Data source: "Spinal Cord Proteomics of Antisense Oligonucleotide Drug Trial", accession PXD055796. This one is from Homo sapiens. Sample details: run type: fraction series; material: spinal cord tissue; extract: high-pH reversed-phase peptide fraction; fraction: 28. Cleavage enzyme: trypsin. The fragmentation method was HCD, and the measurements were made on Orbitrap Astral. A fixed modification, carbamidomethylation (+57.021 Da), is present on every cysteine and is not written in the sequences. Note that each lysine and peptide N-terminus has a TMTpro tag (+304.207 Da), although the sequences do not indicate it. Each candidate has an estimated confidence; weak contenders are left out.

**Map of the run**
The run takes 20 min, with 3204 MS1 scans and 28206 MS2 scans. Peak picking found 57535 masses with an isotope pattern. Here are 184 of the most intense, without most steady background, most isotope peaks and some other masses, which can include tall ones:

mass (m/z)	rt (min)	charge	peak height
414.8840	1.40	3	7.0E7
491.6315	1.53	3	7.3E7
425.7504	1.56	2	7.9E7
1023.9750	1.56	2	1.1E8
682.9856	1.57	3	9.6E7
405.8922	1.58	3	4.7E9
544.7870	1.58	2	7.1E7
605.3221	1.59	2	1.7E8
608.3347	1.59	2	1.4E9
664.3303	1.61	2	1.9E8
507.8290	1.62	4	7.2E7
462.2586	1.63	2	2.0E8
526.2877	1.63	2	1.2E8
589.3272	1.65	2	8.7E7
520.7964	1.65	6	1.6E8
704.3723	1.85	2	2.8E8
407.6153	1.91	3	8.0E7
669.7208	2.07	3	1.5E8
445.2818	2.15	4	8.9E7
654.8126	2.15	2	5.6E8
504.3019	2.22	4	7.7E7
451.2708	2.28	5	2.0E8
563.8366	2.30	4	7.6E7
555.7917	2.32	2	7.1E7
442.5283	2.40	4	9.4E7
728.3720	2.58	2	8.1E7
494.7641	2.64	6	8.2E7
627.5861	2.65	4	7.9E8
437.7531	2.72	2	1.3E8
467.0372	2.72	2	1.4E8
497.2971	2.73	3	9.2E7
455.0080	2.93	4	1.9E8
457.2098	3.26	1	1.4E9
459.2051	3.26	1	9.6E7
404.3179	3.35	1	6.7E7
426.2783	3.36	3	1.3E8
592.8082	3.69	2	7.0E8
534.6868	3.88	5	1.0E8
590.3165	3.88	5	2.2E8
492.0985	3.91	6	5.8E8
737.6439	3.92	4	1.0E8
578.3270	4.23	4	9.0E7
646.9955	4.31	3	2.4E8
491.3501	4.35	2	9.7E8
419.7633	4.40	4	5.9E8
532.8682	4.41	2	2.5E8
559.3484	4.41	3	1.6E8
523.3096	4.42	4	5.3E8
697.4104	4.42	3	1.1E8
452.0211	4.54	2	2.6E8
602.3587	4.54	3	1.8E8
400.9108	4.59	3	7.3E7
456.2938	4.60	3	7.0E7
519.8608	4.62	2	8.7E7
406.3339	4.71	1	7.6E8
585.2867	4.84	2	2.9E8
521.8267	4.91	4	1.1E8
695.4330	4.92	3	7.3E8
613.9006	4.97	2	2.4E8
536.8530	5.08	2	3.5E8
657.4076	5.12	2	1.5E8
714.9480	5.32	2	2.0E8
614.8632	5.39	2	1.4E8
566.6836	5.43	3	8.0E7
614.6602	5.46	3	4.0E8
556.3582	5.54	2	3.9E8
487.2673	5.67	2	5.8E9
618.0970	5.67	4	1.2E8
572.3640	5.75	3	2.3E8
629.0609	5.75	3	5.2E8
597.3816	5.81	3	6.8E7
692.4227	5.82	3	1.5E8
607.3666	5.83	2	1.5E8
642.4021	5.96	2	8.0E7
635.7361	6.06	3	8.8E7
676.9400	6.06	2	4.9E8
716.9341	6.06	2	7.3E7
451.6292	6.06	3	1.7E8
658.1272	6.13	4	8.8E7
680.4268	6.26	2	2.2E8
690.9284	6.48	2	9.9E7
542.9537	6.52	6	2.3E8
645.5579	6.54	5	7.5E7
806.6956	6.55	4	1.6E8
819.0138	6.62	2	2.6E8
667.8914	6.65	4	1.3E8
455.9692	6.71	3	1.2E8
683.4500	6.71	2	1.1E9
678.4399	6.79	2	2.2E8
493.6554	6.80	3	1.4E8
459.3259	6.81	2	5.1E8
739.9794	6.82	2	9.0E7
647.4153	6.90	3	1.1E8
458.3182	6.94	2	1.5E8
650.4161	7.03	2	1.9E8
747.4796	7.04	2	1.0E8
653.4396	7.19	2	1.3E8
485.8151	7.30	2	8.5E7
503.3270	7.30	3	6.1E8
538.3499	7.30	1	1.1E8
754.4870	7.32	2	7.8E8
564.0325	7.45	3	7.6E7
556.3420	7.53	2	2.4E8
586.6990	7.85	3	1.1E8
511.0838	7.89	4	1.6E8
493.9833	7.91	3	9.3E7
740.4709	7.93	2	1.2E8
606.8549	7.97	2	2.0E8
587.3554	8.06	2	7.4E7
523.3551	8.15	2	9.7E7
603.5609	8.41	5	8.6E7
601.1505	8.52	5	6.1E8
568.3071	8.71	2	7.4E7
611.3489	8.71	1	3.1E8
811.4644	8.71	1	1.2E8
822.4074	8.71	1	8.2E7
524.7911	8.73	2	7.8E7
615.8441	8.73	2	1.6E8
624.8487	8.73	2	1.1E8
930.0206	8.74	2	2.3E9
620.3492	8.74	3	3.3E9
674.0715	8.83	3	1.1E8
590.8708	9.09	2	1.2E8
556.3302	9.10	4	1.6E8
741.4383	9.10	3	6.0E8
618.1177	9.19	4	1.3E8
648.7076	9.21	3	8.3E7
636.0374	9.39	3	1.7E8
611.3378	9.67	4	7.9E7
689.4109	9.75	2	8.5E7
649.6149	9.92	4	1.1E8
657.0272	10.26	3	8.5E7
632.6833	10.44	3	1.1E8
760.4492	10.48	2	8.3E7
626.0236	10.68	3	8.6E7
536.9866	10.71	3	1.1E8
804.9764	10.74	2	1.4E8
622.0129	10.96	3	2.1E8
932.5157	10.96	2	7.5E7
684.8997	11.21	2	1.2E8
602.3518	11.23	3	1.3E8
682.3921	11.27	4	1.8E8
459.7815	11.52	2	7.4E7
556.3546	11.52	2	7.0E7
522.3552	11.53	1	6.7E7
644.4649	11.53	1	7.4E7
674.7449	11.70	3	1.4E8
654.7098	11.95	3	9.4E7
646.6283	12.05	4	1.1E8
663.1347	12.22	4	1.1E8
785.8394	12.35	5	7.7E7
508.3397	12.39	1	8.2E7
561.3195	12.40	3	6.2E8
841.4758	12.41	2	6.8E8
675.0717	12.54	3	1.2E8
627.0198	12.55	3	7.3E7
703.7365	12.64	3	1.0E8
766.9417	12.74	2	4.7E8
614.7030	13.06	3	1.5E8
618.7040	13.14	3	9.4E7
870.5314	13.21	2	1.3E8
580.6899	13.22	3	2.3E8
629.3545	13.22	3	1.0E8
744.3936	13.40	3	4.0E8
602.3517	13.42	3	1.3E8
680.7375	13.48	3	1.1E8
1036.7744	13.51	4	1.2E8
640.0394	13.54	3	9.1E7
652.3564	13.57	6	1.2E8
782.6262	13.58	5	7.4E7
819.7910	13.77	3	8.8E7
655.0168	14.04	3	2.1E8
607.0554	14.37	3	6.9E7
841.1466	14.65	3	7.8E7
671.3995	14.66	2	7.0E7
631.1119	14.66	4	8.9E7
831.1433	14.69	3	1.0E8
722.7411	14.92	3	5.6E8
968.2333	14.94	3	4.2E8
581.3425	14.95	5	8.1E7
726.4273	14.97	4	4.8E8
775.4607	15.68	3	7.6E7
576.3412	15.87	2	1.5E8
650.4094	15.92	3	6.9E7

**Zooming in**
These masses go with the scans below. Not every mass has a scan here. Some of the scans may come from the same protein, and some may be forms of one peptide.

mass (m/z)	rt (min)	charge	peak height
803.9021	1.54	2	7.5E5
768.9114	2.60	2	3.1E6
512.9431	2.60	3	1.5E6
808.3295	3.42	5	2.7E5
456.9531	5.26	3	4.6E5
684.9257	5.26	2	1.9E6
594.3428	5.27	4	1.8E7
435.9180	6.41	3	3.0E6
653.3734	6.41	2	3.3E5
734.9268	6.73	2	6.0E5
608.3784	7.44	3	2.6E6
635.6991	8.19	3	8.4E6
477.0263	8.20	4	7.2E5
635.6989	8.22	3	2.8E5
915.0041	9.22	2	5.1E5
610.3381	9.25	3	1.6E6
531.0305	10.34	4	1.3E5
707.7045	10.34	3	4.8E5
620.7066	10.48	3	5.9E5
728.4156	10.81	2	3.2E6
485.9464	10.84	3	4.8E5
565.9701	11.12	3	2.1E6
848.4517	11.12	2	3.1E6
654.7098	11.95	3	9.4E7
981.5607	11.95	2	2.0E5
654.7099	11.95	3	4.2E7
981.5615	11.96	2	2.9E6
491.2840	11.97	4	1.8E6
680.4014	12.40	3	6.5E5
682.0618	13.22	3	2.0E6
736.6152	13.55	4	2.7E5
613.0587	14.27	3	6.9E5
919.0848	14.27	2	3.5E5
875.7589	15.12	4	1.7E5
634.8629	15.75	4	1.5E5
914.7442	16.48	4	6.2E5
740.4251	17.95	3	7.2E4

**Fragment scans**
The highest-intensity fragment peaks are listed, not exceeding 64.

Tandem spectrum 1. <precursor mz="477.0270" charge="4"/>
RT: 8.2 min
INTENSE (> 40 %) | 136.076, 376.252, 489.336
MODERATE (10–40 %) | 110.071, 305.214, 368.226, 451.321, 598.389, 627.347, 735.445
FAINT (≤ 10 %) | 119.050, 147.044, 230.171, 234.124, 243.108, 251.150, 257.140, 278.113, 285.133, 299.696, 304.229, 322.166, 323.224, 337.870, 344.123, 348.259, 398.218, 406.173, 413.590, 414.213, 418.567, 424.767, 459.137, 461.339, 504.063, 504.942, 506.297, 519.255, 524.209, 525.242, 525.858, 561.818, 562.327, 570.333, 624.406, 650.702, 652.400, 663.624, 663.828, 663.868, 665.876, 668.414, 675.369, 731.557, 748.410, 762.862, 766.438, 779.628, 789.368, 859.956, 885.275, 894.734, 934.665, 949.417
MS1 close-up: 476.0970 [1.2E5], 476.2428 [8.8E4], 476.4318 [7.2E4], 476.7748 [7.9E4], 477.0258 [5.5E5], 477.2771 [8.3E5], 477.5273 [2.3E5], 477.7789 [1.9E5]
Top hit: ALYNQYIHFK, firm, 99%
Explained peaks: y1 451.321 | y2 598.389 | y2++ 299.696 | y3 735.445 | y3++ 368.226 | y4++ 424.767 | y5++ 506.297 | y5+++ 337.870 | y6++ 570.333 | y7++ 627.347 | y7+++ 418.567 | b1 376.252 | b2 489.336 | b3 652.400 | b4 766.438 | y6-NH3++ 561.818 | a1 348.259 | a2 461.339 | a3 624.406 | NQ internal 243.108 | IH internal 251.150 | HF-CO internal 257.140 | YN internal 278.113 | HF internal 285.133 | IHF internal 398.218 | YNQ internal 406.173 | YIH internal 414.213 | LYNQ internal 519.255 | H immonium 110.071 | Y immonium 136.076 | whole tag 305.214

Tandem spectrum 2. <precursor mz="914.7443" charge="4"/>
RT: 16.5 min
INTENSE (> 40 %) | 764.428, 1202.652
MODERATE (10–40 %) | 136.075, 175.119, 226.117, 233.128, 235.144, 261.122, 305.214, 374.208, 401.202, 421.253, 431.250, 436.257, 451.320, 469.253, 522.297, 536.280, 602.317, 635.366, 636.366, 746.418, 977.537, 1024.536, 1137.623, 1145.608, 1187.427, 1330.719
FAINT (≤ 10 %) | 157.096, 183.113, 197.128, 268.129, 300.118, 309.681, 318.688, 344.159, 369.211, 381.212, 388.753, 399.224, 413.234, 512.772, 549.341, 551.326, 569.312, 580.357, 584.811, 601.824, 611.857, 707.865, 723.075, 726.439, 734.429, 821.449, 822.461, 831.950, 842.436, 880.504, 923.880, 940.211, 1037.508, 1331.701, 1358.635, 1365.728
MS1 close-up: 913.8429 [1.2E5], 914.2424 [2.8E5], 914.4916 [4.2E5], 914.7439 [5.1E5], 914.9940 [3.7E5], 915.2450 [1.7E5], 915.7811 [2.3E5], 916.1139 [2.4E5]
Top hit: MLSALESTVPPSQPPPVGTSAIHM[Oxidation]SLLEMRR selected as M+3, speculative, 25% or MLSALESTVPPSQPPPVGTSAIHMSLLEM[Oxidation]RR selected as M+3, speculative, 15% or YGLGSQNIIDLTNKDPCYSKHYR selected as M+1, speculative, 15%
Explained peaks under the best match: y1 175.119 | b1 436.257 | b2 549.341 | b3 636.366 | b8 1137.623 | whole tag 305.214

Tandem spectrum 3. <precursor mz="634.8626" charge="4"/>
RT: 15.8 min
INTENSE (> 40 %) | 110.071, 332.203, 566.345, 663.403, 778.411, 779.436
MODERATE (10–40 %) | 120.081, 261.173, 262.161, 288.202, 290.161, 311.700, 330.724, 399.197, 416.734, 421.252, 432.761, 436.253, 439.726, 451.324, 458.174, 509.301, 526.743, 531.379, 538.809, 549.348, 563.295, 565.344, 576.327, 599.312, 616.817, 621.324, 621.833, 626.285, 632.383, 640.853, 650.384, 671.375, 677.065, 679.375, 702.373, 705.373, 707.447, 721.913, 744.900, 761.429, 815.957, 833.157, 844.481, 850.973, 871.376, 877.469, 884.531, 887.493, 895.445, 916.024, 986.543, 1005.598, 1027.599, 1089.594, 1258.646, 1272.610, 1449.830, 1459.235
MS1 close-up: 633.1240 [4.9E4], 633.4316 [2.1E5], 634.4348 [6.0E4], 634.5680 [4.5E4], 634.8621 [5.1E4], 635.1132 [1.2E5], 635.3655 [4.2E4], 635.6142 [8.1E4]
Top hit: MLTELLFELHVAATPDK, firm, 99%
Explained peaks: y1 451.324 | y2 566.345 | y3 663.403 | y3++ 332.203 | b1 436.253 | b2 549.348 | b3 650.384 | b4 779.436 | b6 1005.598 | b11++ 815.957 | b3-H2O 632.383 | b4-H2O 761.429 | LHVA internal 421.252 | H immonium 110.071 | F immonium 120.081

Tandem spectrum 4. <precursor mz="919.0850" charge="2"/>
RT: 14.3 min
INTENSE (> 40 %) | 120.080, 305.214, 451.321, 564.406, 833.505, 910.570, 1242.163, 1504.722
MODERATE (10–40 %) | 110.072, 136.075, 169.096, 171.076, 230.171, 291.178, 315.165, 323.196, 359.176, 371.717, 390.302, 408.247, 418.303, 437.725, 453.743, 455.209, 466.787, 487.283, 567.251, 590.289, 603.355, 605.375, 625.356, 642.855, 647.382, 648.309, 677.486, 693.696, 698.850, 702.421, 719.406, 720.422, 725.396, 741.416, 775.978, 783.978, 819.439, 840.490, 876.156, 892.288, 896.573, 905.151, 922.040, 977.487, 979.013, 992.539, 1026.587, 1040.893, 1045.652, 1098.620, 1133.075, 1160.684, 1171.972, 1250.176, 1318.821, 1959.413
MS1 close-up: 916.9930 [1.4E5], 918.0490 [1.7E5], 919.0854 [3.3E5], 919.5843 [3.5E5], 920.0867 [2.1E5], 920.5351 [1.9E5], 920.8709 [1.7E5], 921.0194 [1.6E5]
Top hit: ITNSLVLDIIK, firm, 99%
Explained peaks: y1 451.321 | y2 564.406 | y3 677.486 | y9 1318.821 | b1 418.303 | b4 720.422 | b5 833.505 | b7 1045.652 | b8 1160.684 | b4-H2O 702.421 | a1 390.302 | parent-NH3++ 910.570 | NSL internal 315.165 | whole tag 305.214

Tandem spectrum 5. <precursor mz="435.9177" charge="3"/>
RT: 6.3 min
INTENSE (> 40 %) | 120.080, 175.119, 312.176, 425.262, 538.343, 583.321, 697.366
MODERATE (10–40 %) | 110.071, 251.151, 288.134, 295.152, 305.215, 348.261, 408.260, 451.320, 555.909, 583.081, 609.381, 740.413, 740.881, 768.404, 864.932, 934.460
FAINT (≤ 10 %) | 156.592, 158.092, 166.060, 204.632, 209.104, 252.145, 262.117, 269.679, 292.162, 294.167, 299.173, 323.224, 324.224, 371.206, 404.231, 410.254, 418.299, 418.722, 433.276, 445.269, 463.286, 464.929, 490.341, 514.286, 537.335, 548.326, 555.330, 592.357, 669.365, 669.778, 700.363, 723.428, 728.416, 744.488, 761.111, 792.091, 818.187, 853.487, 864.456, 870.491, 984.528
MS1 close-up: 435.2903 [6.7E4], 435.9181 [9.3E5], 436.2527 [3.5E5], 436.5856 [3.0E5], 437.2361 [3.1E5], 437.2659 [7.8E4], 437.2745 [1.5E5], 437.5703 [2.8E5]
Top hit: MFNALIHR, firm, 99%
Explained peaks: y1 175.119 | y2 312.176 | y2++ 156.592 | y3 425.262 | y4 538.343 | y4++ 269.679 | y5 609.381 | y6 723.428 | y7 870.491 | b2 583.321 | b3 697.366 | b4 768.404 | y1-NH3 158.092 | y2-H2O 294.167 | y2-NH3 295.152 | y5-NH3 592.357 | b5-NH3 864.456 | a1 408.260 | a2 555.330 | a3 669.365 | IH internal 251.151 | FN internal 262.117 | NAL internal 299.173 | H immonium 110.071 | F immonium 120.080 | whole tag 305.215

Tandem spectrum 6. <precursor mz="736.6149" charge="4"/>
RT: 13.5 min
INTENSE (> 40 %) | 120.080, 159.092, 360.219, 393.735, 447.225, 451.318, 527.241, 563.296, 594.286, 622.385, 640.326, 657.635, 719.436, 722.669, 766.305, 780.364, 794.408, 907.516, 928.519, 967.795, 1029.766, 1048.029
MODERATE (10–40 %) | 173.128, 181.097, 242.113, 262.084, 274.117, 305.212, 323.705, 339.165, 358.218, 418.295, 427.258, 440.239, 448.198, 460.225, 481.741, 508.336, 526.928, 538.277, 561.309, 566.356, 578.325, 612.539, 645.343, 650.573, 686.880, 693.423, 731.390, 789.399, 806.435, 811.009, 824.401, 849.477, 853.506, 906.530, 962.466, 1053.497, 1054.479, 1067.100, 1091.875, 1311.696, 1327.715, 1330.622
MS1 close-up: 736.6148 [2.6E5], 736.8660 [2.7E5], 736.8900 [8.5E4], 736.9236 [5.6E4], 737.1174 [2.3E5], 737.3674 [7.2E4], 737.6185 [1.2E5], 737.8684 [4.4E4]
Top hit: CEWLCLLSPSGPVCTCPNGK, good, 90%
Explained peaks: y1 451.318 | y2 508.336 | y3 622.385 | y4 719.436 | y4++ 360.219 | y5++ 440.239 | y12++ 789.399 | b2 594.286 | b3 780.364 | b5 1053.497 | y13-NH3++ 824.401 | PSG internal 242.113 | PSGP internal 339.165 | W immonium 159.092 | whole tag 305.212

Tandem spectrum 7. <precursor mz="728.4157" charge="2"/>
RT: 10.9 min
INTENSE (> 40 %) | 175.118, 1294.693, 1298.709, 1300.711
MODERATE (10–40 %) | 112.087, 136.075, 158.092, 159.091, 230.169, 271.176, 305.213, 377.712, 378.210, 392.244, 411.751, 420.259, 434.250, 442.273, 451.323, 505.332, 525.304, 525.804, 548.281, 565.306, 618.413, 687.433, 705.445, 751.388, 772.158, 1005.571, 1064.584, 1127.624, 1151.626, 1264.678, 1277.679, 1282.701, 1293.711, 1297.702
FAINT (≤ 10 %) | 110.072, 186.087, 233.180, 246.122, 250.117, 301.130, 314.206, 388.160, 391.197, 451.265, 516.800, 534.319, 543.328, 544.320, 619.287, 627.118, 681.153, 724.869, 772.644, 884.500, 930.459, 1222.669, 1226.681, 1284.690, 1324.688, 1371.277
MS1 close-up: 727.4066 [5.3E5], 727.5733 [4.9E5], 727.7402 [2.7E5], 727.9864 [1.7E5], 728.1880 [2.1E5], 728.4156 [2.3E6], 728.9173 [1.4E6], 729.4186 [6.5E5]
Top hit: SLISWNYLR, firm, 99%
Explained peaks: y1 175.118 | y3 451.265 | y4 565.306 | y5 751.388 | y8 1064.584 | b1 392.244 | b2 505.332 | b3 618.413 | b4 705.445 | b6 1005.571 | y1-NH3 158.092 | y2-NH3 271.176 | y4-NH3 548.281 | b4-H2O 687.433 | b8-NH3 1264.678 | LIS internal 314.206 | SWN internal 388.160 | NYL internal 391.197 | R-NH3 immonium 112.087 | Y immonium 136.075 | W immonium 159.091 | whole tag 305.213

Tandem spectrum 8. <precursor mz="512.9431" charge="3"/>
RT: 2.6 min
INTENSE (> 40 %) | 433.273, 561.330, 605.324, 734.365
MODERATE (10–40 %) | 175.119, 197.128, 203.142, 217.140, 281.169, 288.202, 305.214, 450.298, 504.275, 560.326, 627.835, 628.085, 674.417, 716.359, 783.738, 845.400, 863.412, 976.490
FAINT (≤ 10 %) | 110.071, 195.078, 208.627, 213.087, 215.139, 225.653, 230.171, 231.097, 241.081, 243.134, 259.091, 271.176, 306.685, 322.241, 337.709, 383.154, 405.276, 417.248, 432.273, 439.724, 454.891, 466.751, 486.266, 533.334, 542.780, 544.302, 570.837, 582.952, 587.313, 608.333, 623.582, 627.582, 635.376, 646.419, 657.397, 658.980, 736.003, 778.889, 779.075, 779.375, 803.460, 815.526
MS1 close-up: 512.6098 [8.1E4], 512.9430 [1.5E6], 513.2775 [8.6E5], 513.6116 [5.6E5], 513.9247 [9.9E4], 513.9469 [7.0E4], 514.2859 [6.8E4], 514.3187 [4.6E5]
Top hit: QQLEETSEIR, firm, 99%
Explained peaks: y1 175.119 | y2 288.202 | y3 417.248 | y4 504.275 | y5 605.324 | y6 734.365 | y7 863.412 | y8 976.490 | b1 433.273 | b2 561.330 | b3 674.417 | b4 803.460 | y2-NH3 271.176 | y4-H2O 486.266 | y5-H2O 587.313 | y6-H2O 716.359 | y7-H2O 845.400 | b2-NH3 544.302 | b3-NH3 657.397 | a1 405.276 | a2 533.334 | a3 646.419 | ET-H2O internal 213.087 | LE-CO internal 215.139 | ET internal 231.097 | EE-H2O internal 241.081 | LE internal 243.134 | EE internal 259.091 | whole tag 305.214

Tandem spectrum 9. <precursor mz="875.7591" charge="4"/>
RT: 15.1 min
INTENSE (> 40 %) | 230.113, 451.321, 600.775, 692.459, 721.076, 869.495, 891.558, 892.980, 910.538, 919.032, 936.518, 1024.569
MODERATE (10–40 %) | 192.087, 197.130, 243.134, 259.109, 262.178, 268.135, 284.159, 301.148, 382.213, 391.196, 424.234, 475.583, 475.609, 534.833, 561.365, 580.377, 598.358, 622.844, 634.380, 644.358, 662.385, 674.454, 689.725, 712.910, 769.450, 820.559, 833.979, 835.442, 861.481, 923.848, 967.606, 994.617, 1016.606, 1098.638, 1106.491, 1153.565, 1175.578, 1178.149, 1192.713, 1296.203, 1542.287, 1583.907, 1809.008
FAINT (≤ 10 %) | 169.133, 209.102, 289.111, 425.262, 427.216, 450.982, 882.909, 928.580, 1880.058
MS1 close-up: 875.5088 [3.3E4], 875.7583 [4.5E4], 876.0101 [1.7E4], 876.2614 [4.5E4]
Top hit: TKEEVAGTLEAVQTIQSITQALQK selected as M+1, firm, 99%
Explained peaks: y1 451.321 | y3 692.459 | y5 891.558 | y8 1192.713 | b3 967.606 | b5++ 598.358 | b7++ 662.385 | b8++ 712.910 | b9++ 769.450 | b10++ 833.979 | b11++ 869.495 | b12++ 919.032 | y2-H2O 561.365 | b2-H2O 820.559 | b14-H2O++ 1024.569 | b19-NH3++ 1296.203 | AGT internal 230.113 | TQA internal 301.148

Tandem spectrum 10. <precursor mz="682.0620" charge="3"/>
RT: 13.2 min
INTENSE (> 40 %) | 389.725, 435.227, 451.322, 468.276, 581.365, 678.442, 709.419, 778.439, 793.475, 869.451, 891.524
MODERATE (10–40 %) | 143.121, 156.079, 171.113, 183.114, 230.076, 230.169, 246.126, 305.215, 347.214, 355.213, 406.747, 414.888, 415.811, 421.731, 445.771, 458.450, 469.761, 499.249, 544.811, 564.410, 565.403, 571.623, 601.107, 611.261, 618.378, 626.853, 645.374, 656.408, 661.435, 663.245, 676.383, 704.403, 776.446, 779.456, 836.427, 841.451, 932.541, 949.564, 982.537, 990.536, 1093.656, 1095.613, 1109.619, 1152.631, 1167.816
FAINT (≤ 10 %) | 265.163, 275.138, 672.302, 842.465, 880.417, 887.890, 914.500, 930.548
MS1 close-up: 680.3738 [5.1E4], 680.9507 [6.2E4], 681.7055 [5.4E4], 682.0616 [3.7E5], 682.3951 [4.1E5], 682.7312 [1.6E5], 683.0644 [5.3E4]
Top hit: YLQCILGVDNIK, firm, 99%
Explained peaks: y1 451.322 | y2 564.410 | y3 678.442 | y4 793.475 | y6 949.564 | b1 468.276 | b2 581.365 | b3 709.419 | b4 869.451 | b5 982.537 | b6 1095.613 | b7 1152.631 | y4-NH3 776.446 | y6-NH3 932.541 | a4 841.451 | parent-NH3+++ 676.383 | LG internal 171.113 | DN internal 230.076 | whole tag 305.215

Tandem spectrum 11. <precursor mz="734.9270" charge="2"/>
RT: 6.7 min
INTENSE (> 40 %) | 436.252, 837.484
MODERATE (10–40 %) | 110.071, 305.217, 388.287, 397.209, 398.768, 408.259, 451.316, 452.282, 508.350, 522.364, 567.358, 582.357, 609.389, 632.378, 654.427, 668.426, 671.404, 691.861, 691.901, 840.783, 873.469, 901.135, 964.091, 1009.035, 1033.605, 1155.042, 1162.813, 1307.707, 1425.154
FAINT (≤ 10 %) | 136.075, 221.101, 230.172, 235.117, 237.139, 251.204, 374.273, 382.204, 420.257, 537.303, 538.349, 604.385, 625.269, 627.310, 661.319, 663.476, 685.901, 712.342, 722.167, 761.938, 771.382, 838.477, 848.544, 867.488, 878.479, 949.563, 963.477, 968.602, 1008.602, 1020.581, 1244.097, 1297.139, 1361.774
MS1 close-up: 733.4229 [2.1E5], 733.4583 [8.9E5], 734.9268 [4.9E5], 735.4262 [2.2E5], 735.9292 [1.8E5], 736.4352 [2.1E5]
Top hit: MPVPMSAK, good, 95%
Explained peaks: y1 451.316 | y2 522.364 | y3 609.389 | y5 837.484 | y7 1033.605 | b1 436.252 | b3 632.378 | a1 408.259 | a3 604.385 | whole tag 305.217

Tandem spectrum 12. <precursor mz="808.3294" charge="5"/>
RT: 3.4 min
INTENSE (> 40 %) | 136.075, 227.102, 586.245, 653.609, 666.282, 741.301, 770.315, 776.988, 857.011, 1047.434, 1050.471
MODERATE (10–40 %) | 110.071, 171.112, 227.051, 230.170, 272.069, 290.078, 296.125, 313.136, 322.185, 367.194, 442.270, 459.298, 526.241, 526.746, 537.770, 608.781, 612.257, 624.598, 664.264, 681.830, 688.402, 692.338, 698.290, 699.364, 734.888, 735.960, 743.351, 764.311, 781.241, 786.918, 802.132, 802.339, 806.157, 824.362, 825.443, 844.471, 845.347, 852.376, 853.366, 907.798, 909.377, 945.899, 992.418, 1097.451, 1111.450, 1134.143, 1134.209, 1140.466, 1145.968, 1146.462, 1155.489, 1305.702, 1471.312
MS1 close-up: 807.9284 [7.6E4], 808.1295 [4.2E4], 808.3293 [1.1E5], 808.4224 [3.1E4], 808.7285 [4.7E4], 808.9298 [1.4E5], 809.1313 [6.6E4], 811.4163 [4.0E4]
Top hit: HFVCDHDRDCADGSDESPECEYPTCGPSEFR selected as M+2, fair, 75%
Explained peaks: y2 322.185 | y6 692.338 | y7 852.376 | y9 1050.471 | b1 442.270 | b3 688.402 | b18+++ 802.339 | b19+++ 845.347 | b17-NH3++ 1145.968 | H immonium 110.071 | Y immonium 136.075 | b17-NH3++ isotope 1146.462

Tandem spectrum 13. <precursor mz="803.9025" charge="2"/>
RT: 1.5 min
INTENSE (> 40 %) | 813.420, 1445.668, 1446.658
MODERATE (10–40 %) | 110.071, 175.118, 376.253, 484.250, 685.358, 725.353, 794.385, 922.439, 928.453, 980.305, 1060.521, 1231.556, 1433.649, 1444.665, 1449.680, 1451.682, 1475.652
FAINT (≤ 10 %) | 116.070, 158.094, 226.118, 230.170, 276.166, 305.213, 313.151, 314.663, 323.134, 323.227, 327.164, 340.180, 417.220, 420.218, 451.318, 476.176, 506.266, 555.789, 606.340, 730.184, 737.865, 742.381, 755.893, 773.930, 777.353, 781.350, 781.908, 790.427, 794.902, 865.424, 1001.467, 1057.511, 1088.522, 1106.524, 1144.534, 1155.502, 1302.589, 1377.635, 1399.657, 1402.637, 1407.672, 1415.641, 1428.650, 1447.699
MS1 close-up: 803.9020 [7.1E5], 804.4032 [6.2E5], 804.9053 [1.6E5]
Top hit: ASSEDAGPSPQTR, firm, 99%
Explained peaks: y1 175.118 | y2 276.166 | y6 685.358 | y7 742.381 | y8 813.420 | y9 928.453 | y10 1057.511 | y11 1144.534 | y12 1231.556 | b1 376.253 | b5 794.385 | b6 865.424 | b7 922.439 | b9 1106.524 | y1-NH3 158.094 | y4-NH3 484.250 | y7-NH3 725.353 | b8-H2O 1001.467 | b9-H2O 1088.522 | b12-NH3 1415.641 | parent-H2O++ 794.902 | PQ internal 226.118 | SPQ internal 313.151 | PQT internal 327.164 | whole tag 305.213

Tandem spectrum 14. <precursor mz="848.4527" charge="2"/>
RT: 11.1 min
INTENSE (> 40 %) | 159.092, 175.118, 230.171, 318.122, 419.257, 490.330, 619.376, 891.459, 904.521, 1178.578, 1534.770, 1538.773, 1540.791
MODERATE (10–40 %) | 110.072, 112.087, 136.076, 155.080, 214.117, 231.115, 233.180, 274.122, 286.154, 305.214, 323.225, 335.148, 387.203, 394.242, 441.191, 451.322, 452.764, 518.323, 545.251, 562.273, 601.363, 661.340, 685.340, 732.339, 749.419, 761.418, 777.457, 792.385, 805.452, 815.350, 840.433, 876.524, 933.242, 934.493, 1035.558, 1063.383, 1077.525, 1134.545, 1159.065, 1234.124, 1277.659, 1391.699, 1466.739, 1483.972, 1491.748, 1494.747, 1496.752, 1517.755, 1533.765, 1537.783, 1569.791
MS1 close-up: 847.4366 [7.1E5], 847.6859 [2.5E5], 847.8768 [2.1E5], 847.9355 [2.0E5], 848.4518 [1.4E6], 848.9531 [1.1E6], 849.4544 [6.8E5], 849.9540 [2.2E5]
Top hit: NVTWVMVNLCR, firm, 99%
Explained peaks: y1 175.118 | y2 335.148 | y4 562.273 | y5 661.340 | y6 792.385 | y7 891.459 | y8 1077.525 | y9 1178.578 | y10 1277.659 | b1 419.257 | b2 518.323 | b3 619.376 | b4 805.452 | b5 904.521 | b6 1035.558 | y2-NH3 318.122 | y4-NH3 545.251 | b3-H2O 601.363 | a2 490.330 | a4 777.457 | a5 876.524 | VN internal 214.117 | VM internal 231.115 | LC internal 274.122 | WV internal 286.154 | VTW internal 387.203 | R-NH3 immonium 112.087 | W immonium 159.092 | whole tag 305.214

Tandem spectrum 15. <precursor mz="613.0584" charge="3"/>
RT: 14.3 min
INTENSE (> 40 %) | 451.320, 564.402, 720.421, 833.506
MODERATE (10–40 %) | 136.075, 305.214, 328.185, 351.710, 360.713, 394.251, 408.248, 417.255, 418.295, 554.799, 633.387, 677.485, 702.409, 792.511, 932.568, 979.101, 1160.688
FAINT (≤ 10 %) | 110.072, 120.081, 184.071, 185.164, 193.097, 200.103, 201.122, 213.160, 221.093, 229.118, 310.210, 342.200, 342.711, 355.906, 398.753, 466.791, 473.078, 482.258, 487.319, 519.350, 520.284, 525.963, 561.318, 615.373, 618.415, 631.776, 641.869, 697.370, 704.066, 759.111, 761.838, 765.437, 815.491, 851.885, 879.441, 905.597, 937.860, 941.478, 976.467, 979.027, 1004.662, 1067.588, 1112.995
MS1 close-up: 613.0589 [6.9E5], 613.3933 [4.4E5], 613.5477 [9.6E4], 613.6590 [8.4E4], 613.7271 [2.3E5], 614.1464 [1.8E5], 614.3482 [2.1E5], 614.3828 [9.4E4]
Same neutral mass as scan 4, in a different charge state and at about the same time. The peaks in common include scan 4's b1, b4, b5, b8, y1, y2 and y3.
Top hit: ITNSLVLDIIK, firm, 99%
Explained peaks: y1 451.320 | y2 564.402 | y3 677.485 | y4 792.511 | y5 905.597 | y6 1004.662 | b1 418.295 | b2 519.350 | b3 633.387 | b4 720.421 | b5 833.506 | b6 932.568 | b8 1160.688 | b3-H2O 615.373 | b4-H2O 702.409 | b5-H2O 815.491 | LV-CO internal 185.164 | SL internal 201.122 | LV internal 213.160 | LD internal 229.118 | VLD internal 328.185 | LDI internal 342.200 | whole tag 305.214

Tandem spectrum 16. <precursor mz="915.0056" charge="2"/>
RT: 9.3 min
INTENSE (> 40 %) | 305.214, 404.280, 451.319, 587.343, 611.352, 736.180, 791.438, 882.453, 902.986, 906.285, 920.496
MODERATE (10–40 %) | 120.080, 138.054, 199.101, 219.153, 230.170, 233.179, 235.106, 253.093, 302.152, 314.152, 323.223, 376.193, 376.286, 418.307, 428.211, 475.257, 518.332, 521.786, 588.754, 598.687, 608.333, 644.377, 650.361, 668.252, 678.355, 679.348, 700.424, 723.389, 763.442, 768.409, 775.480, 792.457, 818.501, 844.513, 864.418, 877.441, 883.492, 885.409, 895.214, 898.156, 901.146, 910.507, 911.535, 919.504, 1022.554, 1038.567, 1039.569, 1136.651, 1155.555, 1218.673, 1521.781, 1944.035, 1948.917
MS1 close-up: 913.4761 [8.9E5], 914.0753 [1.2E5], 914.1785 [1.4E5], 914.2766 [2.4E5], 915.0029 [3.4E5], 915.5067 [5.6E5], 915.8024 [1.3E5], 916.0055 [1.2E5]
Top hit: VNCIQWICK, firm, 99%
Explained peaks: y1 451.319 | y2 611.352 | y4 910.507 | y5 1038.567 | b1 404.280 | b2 518.332 | b3 678.355 | b4 791.438 | b5 919.504 | b7 1218.673 | a1 376.286 | a3 650.361 | a4 763.442 | whole tag 305.214 | y5 isotope 1039.569

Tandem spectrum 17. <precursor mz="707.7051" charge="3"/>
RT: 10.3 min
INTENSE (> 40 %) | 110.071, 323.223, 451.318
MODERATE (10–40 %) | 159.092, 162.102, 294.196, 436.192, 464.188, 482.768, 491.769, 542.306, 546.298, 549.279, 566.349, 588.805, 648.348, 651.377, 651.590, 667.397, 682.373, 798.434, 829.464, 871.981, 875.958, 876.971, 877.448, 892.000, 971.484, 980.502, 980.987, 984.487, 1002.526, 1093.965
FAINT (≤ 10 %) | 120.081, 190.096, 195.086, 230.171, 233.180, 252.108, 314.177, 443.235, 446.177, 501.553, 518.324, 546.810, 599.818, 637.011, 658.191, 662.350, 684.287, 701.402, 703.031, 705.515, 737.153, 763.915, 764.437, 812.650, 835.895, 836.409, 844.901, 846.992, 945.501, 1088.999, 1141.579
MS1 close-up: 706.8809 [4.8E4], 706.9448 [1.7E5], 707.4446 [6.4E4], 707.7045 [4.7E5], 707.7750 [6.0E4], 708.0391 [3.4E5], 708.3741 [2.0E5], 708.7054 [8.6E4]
Top hit: PDGGHLTHGFMTDK, firm, 99%
Explained peaks: y1 451.318 | y2 566.349 | y3 667.397 | y4 798.434 | y5 945.501 | y6 1002.526 | b7++ 491.769 | b9++ 588.805 | b10++ 662.350 | b13++ 835.895 | b7-H2O++ 482.768 | GGH internal 252.108 | H immonium 110.071 | F immonium 120.081

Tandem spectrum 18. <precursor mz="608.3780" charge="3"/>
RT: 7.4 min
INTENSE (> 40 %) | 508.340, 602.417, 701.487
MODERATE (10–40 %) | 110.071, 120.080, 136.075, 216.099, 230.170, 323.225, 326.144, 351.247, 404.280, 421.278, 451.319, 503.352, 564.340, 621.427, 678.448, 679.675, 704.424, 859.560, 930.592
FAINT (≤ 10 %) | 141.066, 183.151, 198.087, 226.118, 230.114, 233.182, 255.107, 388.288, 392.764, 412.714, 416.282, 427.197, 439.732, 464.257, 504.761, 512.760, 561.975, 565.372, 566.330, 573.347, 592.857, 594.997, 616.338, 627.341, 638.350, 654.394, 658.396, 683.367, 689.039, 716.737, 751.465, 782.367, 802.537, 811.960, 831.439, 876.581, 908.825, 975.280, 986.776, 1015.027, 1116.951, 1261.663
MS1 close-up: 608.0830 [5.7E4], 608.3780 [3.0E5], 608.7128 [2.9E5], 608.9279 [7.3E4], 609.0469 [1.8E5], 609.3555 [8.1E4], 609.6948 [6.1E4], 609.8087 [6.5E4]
Top hit: VVVVTGANTGIGK, firm, 99%
Explained peaks: y1 451.319 | y2 508.340 | y3 621.427 | y4 678.448 | b1 404.280 | b2 503.352 | b3 602.417 | b4 701.487 | b5 802.537 | b6 859.560 | b7 930.592 | NT-H2O internal 198.087 | NT internal 216.099 | TGA internal 230.114

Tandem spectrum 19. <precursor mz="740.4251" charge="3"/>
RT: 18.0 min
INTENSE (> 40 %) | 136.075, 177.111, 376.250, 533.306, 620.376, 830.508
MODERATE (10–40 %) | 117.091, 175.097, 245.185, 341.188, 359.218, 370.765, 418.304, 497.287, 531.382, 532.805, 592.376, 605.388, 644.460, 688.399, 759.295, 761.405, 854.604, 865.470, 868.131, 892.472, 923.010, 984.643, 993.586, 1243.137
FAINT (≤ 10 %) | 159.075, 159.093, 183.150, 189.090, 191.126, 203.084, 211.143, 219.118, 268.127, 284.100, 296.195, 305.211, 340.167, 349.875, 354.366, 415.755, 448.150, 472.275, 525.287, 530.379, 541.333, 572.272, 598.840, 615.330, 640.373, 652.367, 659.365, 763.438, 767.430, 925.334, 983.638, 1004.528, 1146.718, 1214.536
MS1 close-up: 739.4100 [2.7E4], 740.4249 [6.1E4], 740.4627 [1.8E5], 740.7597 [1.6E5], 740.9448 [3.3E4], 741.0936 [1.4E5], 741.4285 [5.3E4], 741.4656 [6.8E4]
Top hit: APFPLYALQVDPSTGLLI, good, 85%
Explained peaks: y2 245.185 | b1 376.250 | b3 620.376 | b5 830.508 | b6 993.586 | a3 592.376 | Y immonium 136.075

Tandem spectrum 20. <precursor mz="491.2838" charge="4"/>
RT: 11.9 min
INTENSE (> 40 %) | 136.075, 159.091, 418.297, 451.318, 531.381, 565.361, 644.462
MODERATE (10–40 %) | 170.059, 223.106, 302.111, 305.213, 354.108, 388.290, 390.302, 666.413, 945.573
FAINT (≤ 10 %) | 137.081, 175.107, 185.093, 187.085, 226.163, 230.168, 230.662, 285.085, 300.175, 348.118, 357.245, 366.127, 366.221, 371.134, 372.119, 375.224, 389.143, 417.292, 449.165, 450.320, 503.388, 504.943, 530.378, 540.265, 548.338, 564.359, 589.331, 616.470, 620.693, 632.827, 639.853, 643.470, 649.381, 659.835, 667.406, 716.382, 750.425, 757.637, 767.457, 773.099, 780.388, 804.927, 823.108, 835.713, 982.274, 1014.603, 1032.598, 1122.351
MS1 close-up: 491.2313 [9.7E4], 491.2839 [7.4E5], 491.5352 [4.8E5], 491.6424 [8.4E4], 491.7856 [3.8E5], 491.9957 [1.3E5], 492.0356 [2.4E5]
Top hit: LIIWDSYTTNK, firm, 99%
Explained peaks: y1 451.318 | y1++ 226.163 | y2 565.361 | y3 666.413 | y4 767.457 | y8++ 659.835 | y9++ 716.382 | b1 418.297 | b2 531.381 | b3 644.462 | b5 945.573 | b6 1032.598 | y2-NH3 548.338 | y3-NH3 649.381 | y4-NH3 750.425 | y4-H2O++ 375.224 | b6-H2O 1014.603 | a1 390.302 | a2 503.388 | a3 616.470 | WD internal 302.111 | DSY-H2O internal 348.118 | DSY internal 366.127 | WDS-H2O internal 371.134 | WDS internal 389.143 | Y immonium 136.075 | W immonium 159.091 | whole tag 305.213

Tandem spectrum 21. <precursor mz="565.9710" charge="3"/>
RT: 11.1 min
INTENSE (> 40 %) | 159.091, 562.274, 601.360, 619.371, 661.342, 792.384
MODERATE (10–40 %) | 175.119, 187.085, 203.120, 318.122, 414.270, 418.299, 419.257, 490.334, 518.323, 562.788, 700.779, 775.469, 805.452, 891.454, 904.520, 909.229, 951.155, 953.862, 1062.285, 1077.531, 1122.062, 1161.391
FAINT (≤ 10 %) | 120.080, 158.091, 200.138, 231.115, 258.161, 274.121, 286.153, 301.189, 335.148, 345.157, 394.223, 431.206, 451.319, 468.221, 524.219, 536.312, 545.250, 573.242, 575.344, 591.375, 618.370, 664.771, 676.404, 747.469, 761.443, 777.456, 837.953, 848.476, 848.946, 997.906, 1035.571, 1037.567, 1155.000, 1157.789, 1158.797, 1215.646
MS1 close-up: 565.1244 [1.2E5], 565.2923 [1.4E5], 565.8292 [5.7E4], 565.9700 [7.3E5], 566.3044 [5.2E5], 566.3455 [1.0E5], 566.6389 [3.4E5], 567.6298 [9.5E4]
Same neutral mass as scan 14, at another charge and at about the same time. Recurring here: scan 14's b6, y1, y2, y4, y5, y6, y7 and y8.
Top hit: NVTWVMVNLCR, firm, 99%
Explained peaks: y1 175.119 | y2 335.148 | y4 562.274 | y5 661.342 | y6 792.384 | y7 891.454 | y8 1077.531 | b1 419.257 | b2 518.323 | b3 619.371 | b4 805.452 | b5 904.520 | b6 1035.571 | y1-NH3 158.091 | y2-NH3 318.122 | y3-NH3 431.206 | y4-NH3 545.250 | b3-H2O 601.360 | a2 490.334 | a3 591.375 | a4 777.456 | VM-CO internal 203.120 | VM internal 231.115 | WV-CO internal 258.161 | LC internal 274.121 | WV internal 286.153 | MVN internal 345.157 | W immonium 159.091

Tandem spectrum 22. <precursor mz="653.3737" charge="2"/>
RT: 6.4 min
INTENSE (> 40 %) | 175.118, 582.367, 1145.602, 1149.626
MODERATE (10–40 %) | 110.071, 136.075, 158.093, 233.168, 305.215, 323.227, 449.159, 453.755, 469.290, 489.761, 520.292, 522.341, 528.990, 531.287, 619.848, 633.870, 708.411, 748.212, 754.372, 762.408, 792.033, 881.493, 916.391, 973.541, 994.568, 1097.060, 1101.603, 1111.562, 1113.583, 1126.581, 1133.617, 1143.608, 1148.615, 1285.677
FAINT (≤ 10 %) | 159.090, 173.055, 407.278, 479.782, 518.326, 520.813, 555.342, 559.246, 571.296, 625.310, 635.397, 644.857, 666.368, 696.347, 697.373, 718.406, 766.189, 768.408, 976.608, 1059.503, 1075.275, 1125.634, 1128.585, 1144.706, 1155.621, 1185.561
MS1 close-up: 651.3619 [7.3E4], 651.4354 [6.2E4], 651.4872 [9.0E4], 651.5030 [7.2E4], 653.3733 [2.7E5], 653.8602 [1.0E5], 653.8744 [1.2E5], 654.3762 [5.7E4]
The same neutral mass as scan 5, in a different charge state and at about the same time. Shared peaks include that scan's b3, b4 and y1.
Top hit: MFNALIHR, firm, 98%
Explained peaks: y1 175.118 | b3 697.373 | b4 768.408 | b5 881.493 | b6 994.568 | y1-NH3 158.093 | a2 555.342 | parent-NH3++ 644.857 | H immonium 110.071 | whole tag 305.215

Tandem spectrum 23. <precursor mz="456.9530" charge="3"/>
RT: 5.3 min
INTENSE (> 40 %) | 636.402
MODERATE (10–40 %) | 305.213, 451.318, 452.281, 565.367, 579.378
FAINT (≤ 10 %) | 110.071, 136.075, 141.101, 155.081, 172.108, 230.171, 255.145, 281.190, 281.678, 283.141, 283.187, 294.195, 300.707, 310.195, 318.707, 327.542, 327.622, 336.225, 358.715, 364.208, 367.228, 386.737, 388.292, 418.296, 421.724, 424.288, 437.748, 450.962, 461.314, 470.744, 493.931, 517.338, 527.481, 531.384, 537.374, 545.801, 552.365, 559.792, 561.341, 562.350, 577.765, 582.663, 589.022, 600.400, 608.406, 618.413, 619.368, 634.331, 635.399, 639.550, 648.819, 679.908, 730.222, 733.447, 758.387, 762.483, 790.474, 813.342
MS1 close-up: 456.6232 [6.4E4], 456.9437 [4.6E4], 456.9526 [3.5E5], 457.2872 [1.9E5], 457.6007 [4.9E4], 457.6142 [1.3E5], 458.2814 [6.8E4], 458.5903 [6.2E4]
Top hit: FIAPGQK, firm, 99%
Explained peaks: y1 451.318 | y2 579.378 | y4++ 367.228 | b1 452.281 | b2 565.367 | b3 636.402 | b4 733.447 | b5 790.474 | y2-NH3 562.350 | y2-NH3++ 281.678 | y3-NH3 619.368 | y4-NH3++ 358.715 | a1 424.288 | a2 537.374 | a3 608.406 | a5 762.483 | PG internal 155.081 | PGQ internal 283.141 | whole tag 305.213

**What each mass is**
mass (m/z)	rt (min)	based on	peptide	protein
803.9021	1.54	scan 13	ASSEDAGPSPQTR	KIAA1217
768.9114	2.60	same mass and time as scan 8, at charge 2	QQLEETSEIR	MACF1
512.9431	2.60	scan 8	QQLEETSEIR	MACF1
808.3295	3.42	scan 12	HFVCDHDRDCADGSDESPECEYPTCGPSEFR selected as M+2 (uncertain)	LRP1, if the peptide is right
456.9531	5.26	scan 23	FIAPGQK	NARS2
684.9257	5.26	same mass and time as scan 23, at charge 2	FIAPGQK	NARS2
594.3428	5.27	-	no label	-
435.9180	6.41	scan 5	MFNALIHR	MACF1
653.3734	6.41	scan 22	MFNALIHR	MACF1
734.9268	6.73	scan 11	MPVPMSAK	KIAA1217
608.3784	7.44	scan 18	VVVVTGANTGIGK	RDH11
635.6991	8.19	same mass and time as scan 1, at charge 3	ALYNQYIHFK	MACF1
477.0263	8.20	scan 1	ALYNQYIHFK	MACF1
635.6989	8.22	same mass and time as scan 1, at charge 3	ALYNQYIHFK	MACF1
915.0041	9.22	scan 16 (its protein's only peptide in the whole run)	VNCIQWICK	ELP2 (rests on one peptide)
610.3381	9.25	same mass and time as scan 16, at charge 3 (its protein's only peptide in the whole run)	VNCIQWICK	ELP2 (rests on one peptide)
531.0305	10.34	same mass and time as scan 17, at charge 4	PDGGHLTHGFMTDK	SHMT1
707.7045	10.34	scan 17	PDGGHLTHGFMTDK	SHMT1
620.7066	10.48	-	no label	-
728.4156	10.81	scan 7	SLISWNYLR	MACF1
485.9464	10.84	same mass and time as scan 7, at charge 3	SLISWNYLR	MACF1
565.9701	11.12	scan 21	NVTWVMVNLCR	KPNA4
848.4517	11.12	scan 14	NVTWVMVNLCR	KPNA4
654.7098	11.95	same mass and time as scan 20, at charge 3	LIIWDSYTTNK	GNB1 (or a close relative)
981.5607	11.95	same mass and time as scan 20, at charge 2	LIIWDSYTTNK	GNB1 (or a close relative)
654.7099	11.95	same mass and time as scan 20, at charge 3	LIIWDSYTTNK	GNB1 (or a close relative)
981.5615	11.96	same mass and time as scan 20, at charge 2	LIIWDSYTTNK	GNB1 (or a close relative)
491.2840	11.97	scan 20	LIIWDSYTTNK	GNB1 (or a close relative)
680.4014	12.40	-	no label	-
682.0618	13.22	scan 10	YLQCILGVDNIK	NARS2
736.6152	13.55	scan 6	CEWLCLLSPSGPVCTCPNGK	LRP1
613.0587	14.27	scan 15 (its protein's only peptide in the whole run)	ITNSLVLDIIK	SEPSECS (rests on one peptide)
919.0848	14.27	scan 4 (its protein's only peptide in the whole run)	ITNSLVLDIIK	SEPSECS (rests on one peptide)
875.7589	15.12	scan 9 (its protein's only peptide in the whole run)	TKEEVAGTLEAVQTIQSITQALQK selected as M+1	FCHO2 (rests on one peptide)
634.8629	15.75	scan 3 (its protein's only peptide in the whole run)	MLTELLFELHVAATPDK	FAM114A1 (rests on one peptide)
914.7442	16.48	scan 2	MLSALESTVPPSQPPPVGTSAIHM[Oxidation]SLLEMRR selected as M+3 (only a guess)	KIAA1217, if the peptide is right
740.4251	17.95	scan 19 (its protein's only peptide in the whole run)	APFPLYALQVDPSTGLLI	PREB (rests on one peptide)

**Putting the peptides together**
- Scans 1, 5, 7, 8 and 22: 4 peptides of Microtubule-actin cross-linking factor 1, isoforms 1/2/3/4/5 (MACF1, Q9UPN3). These scans cover residues 228-235, 351-360, 956-964 and 4726-4735 of its 7388 residues.
- Scans 10 and 23: 2 peptides of Asparaginyl-tRNA synthetase (NARS2, Q96I59). These scans cover residues 301-307 and 452-463 of its 477 residues.
- Scans 11 and 13: 2 peptides of Sickle tail protein homolog (KIAA1217, Q5T5P2). These scans cover residues 1083-1095 and 1748-1755 of its 1943 residues. Scan 2 may belong here too.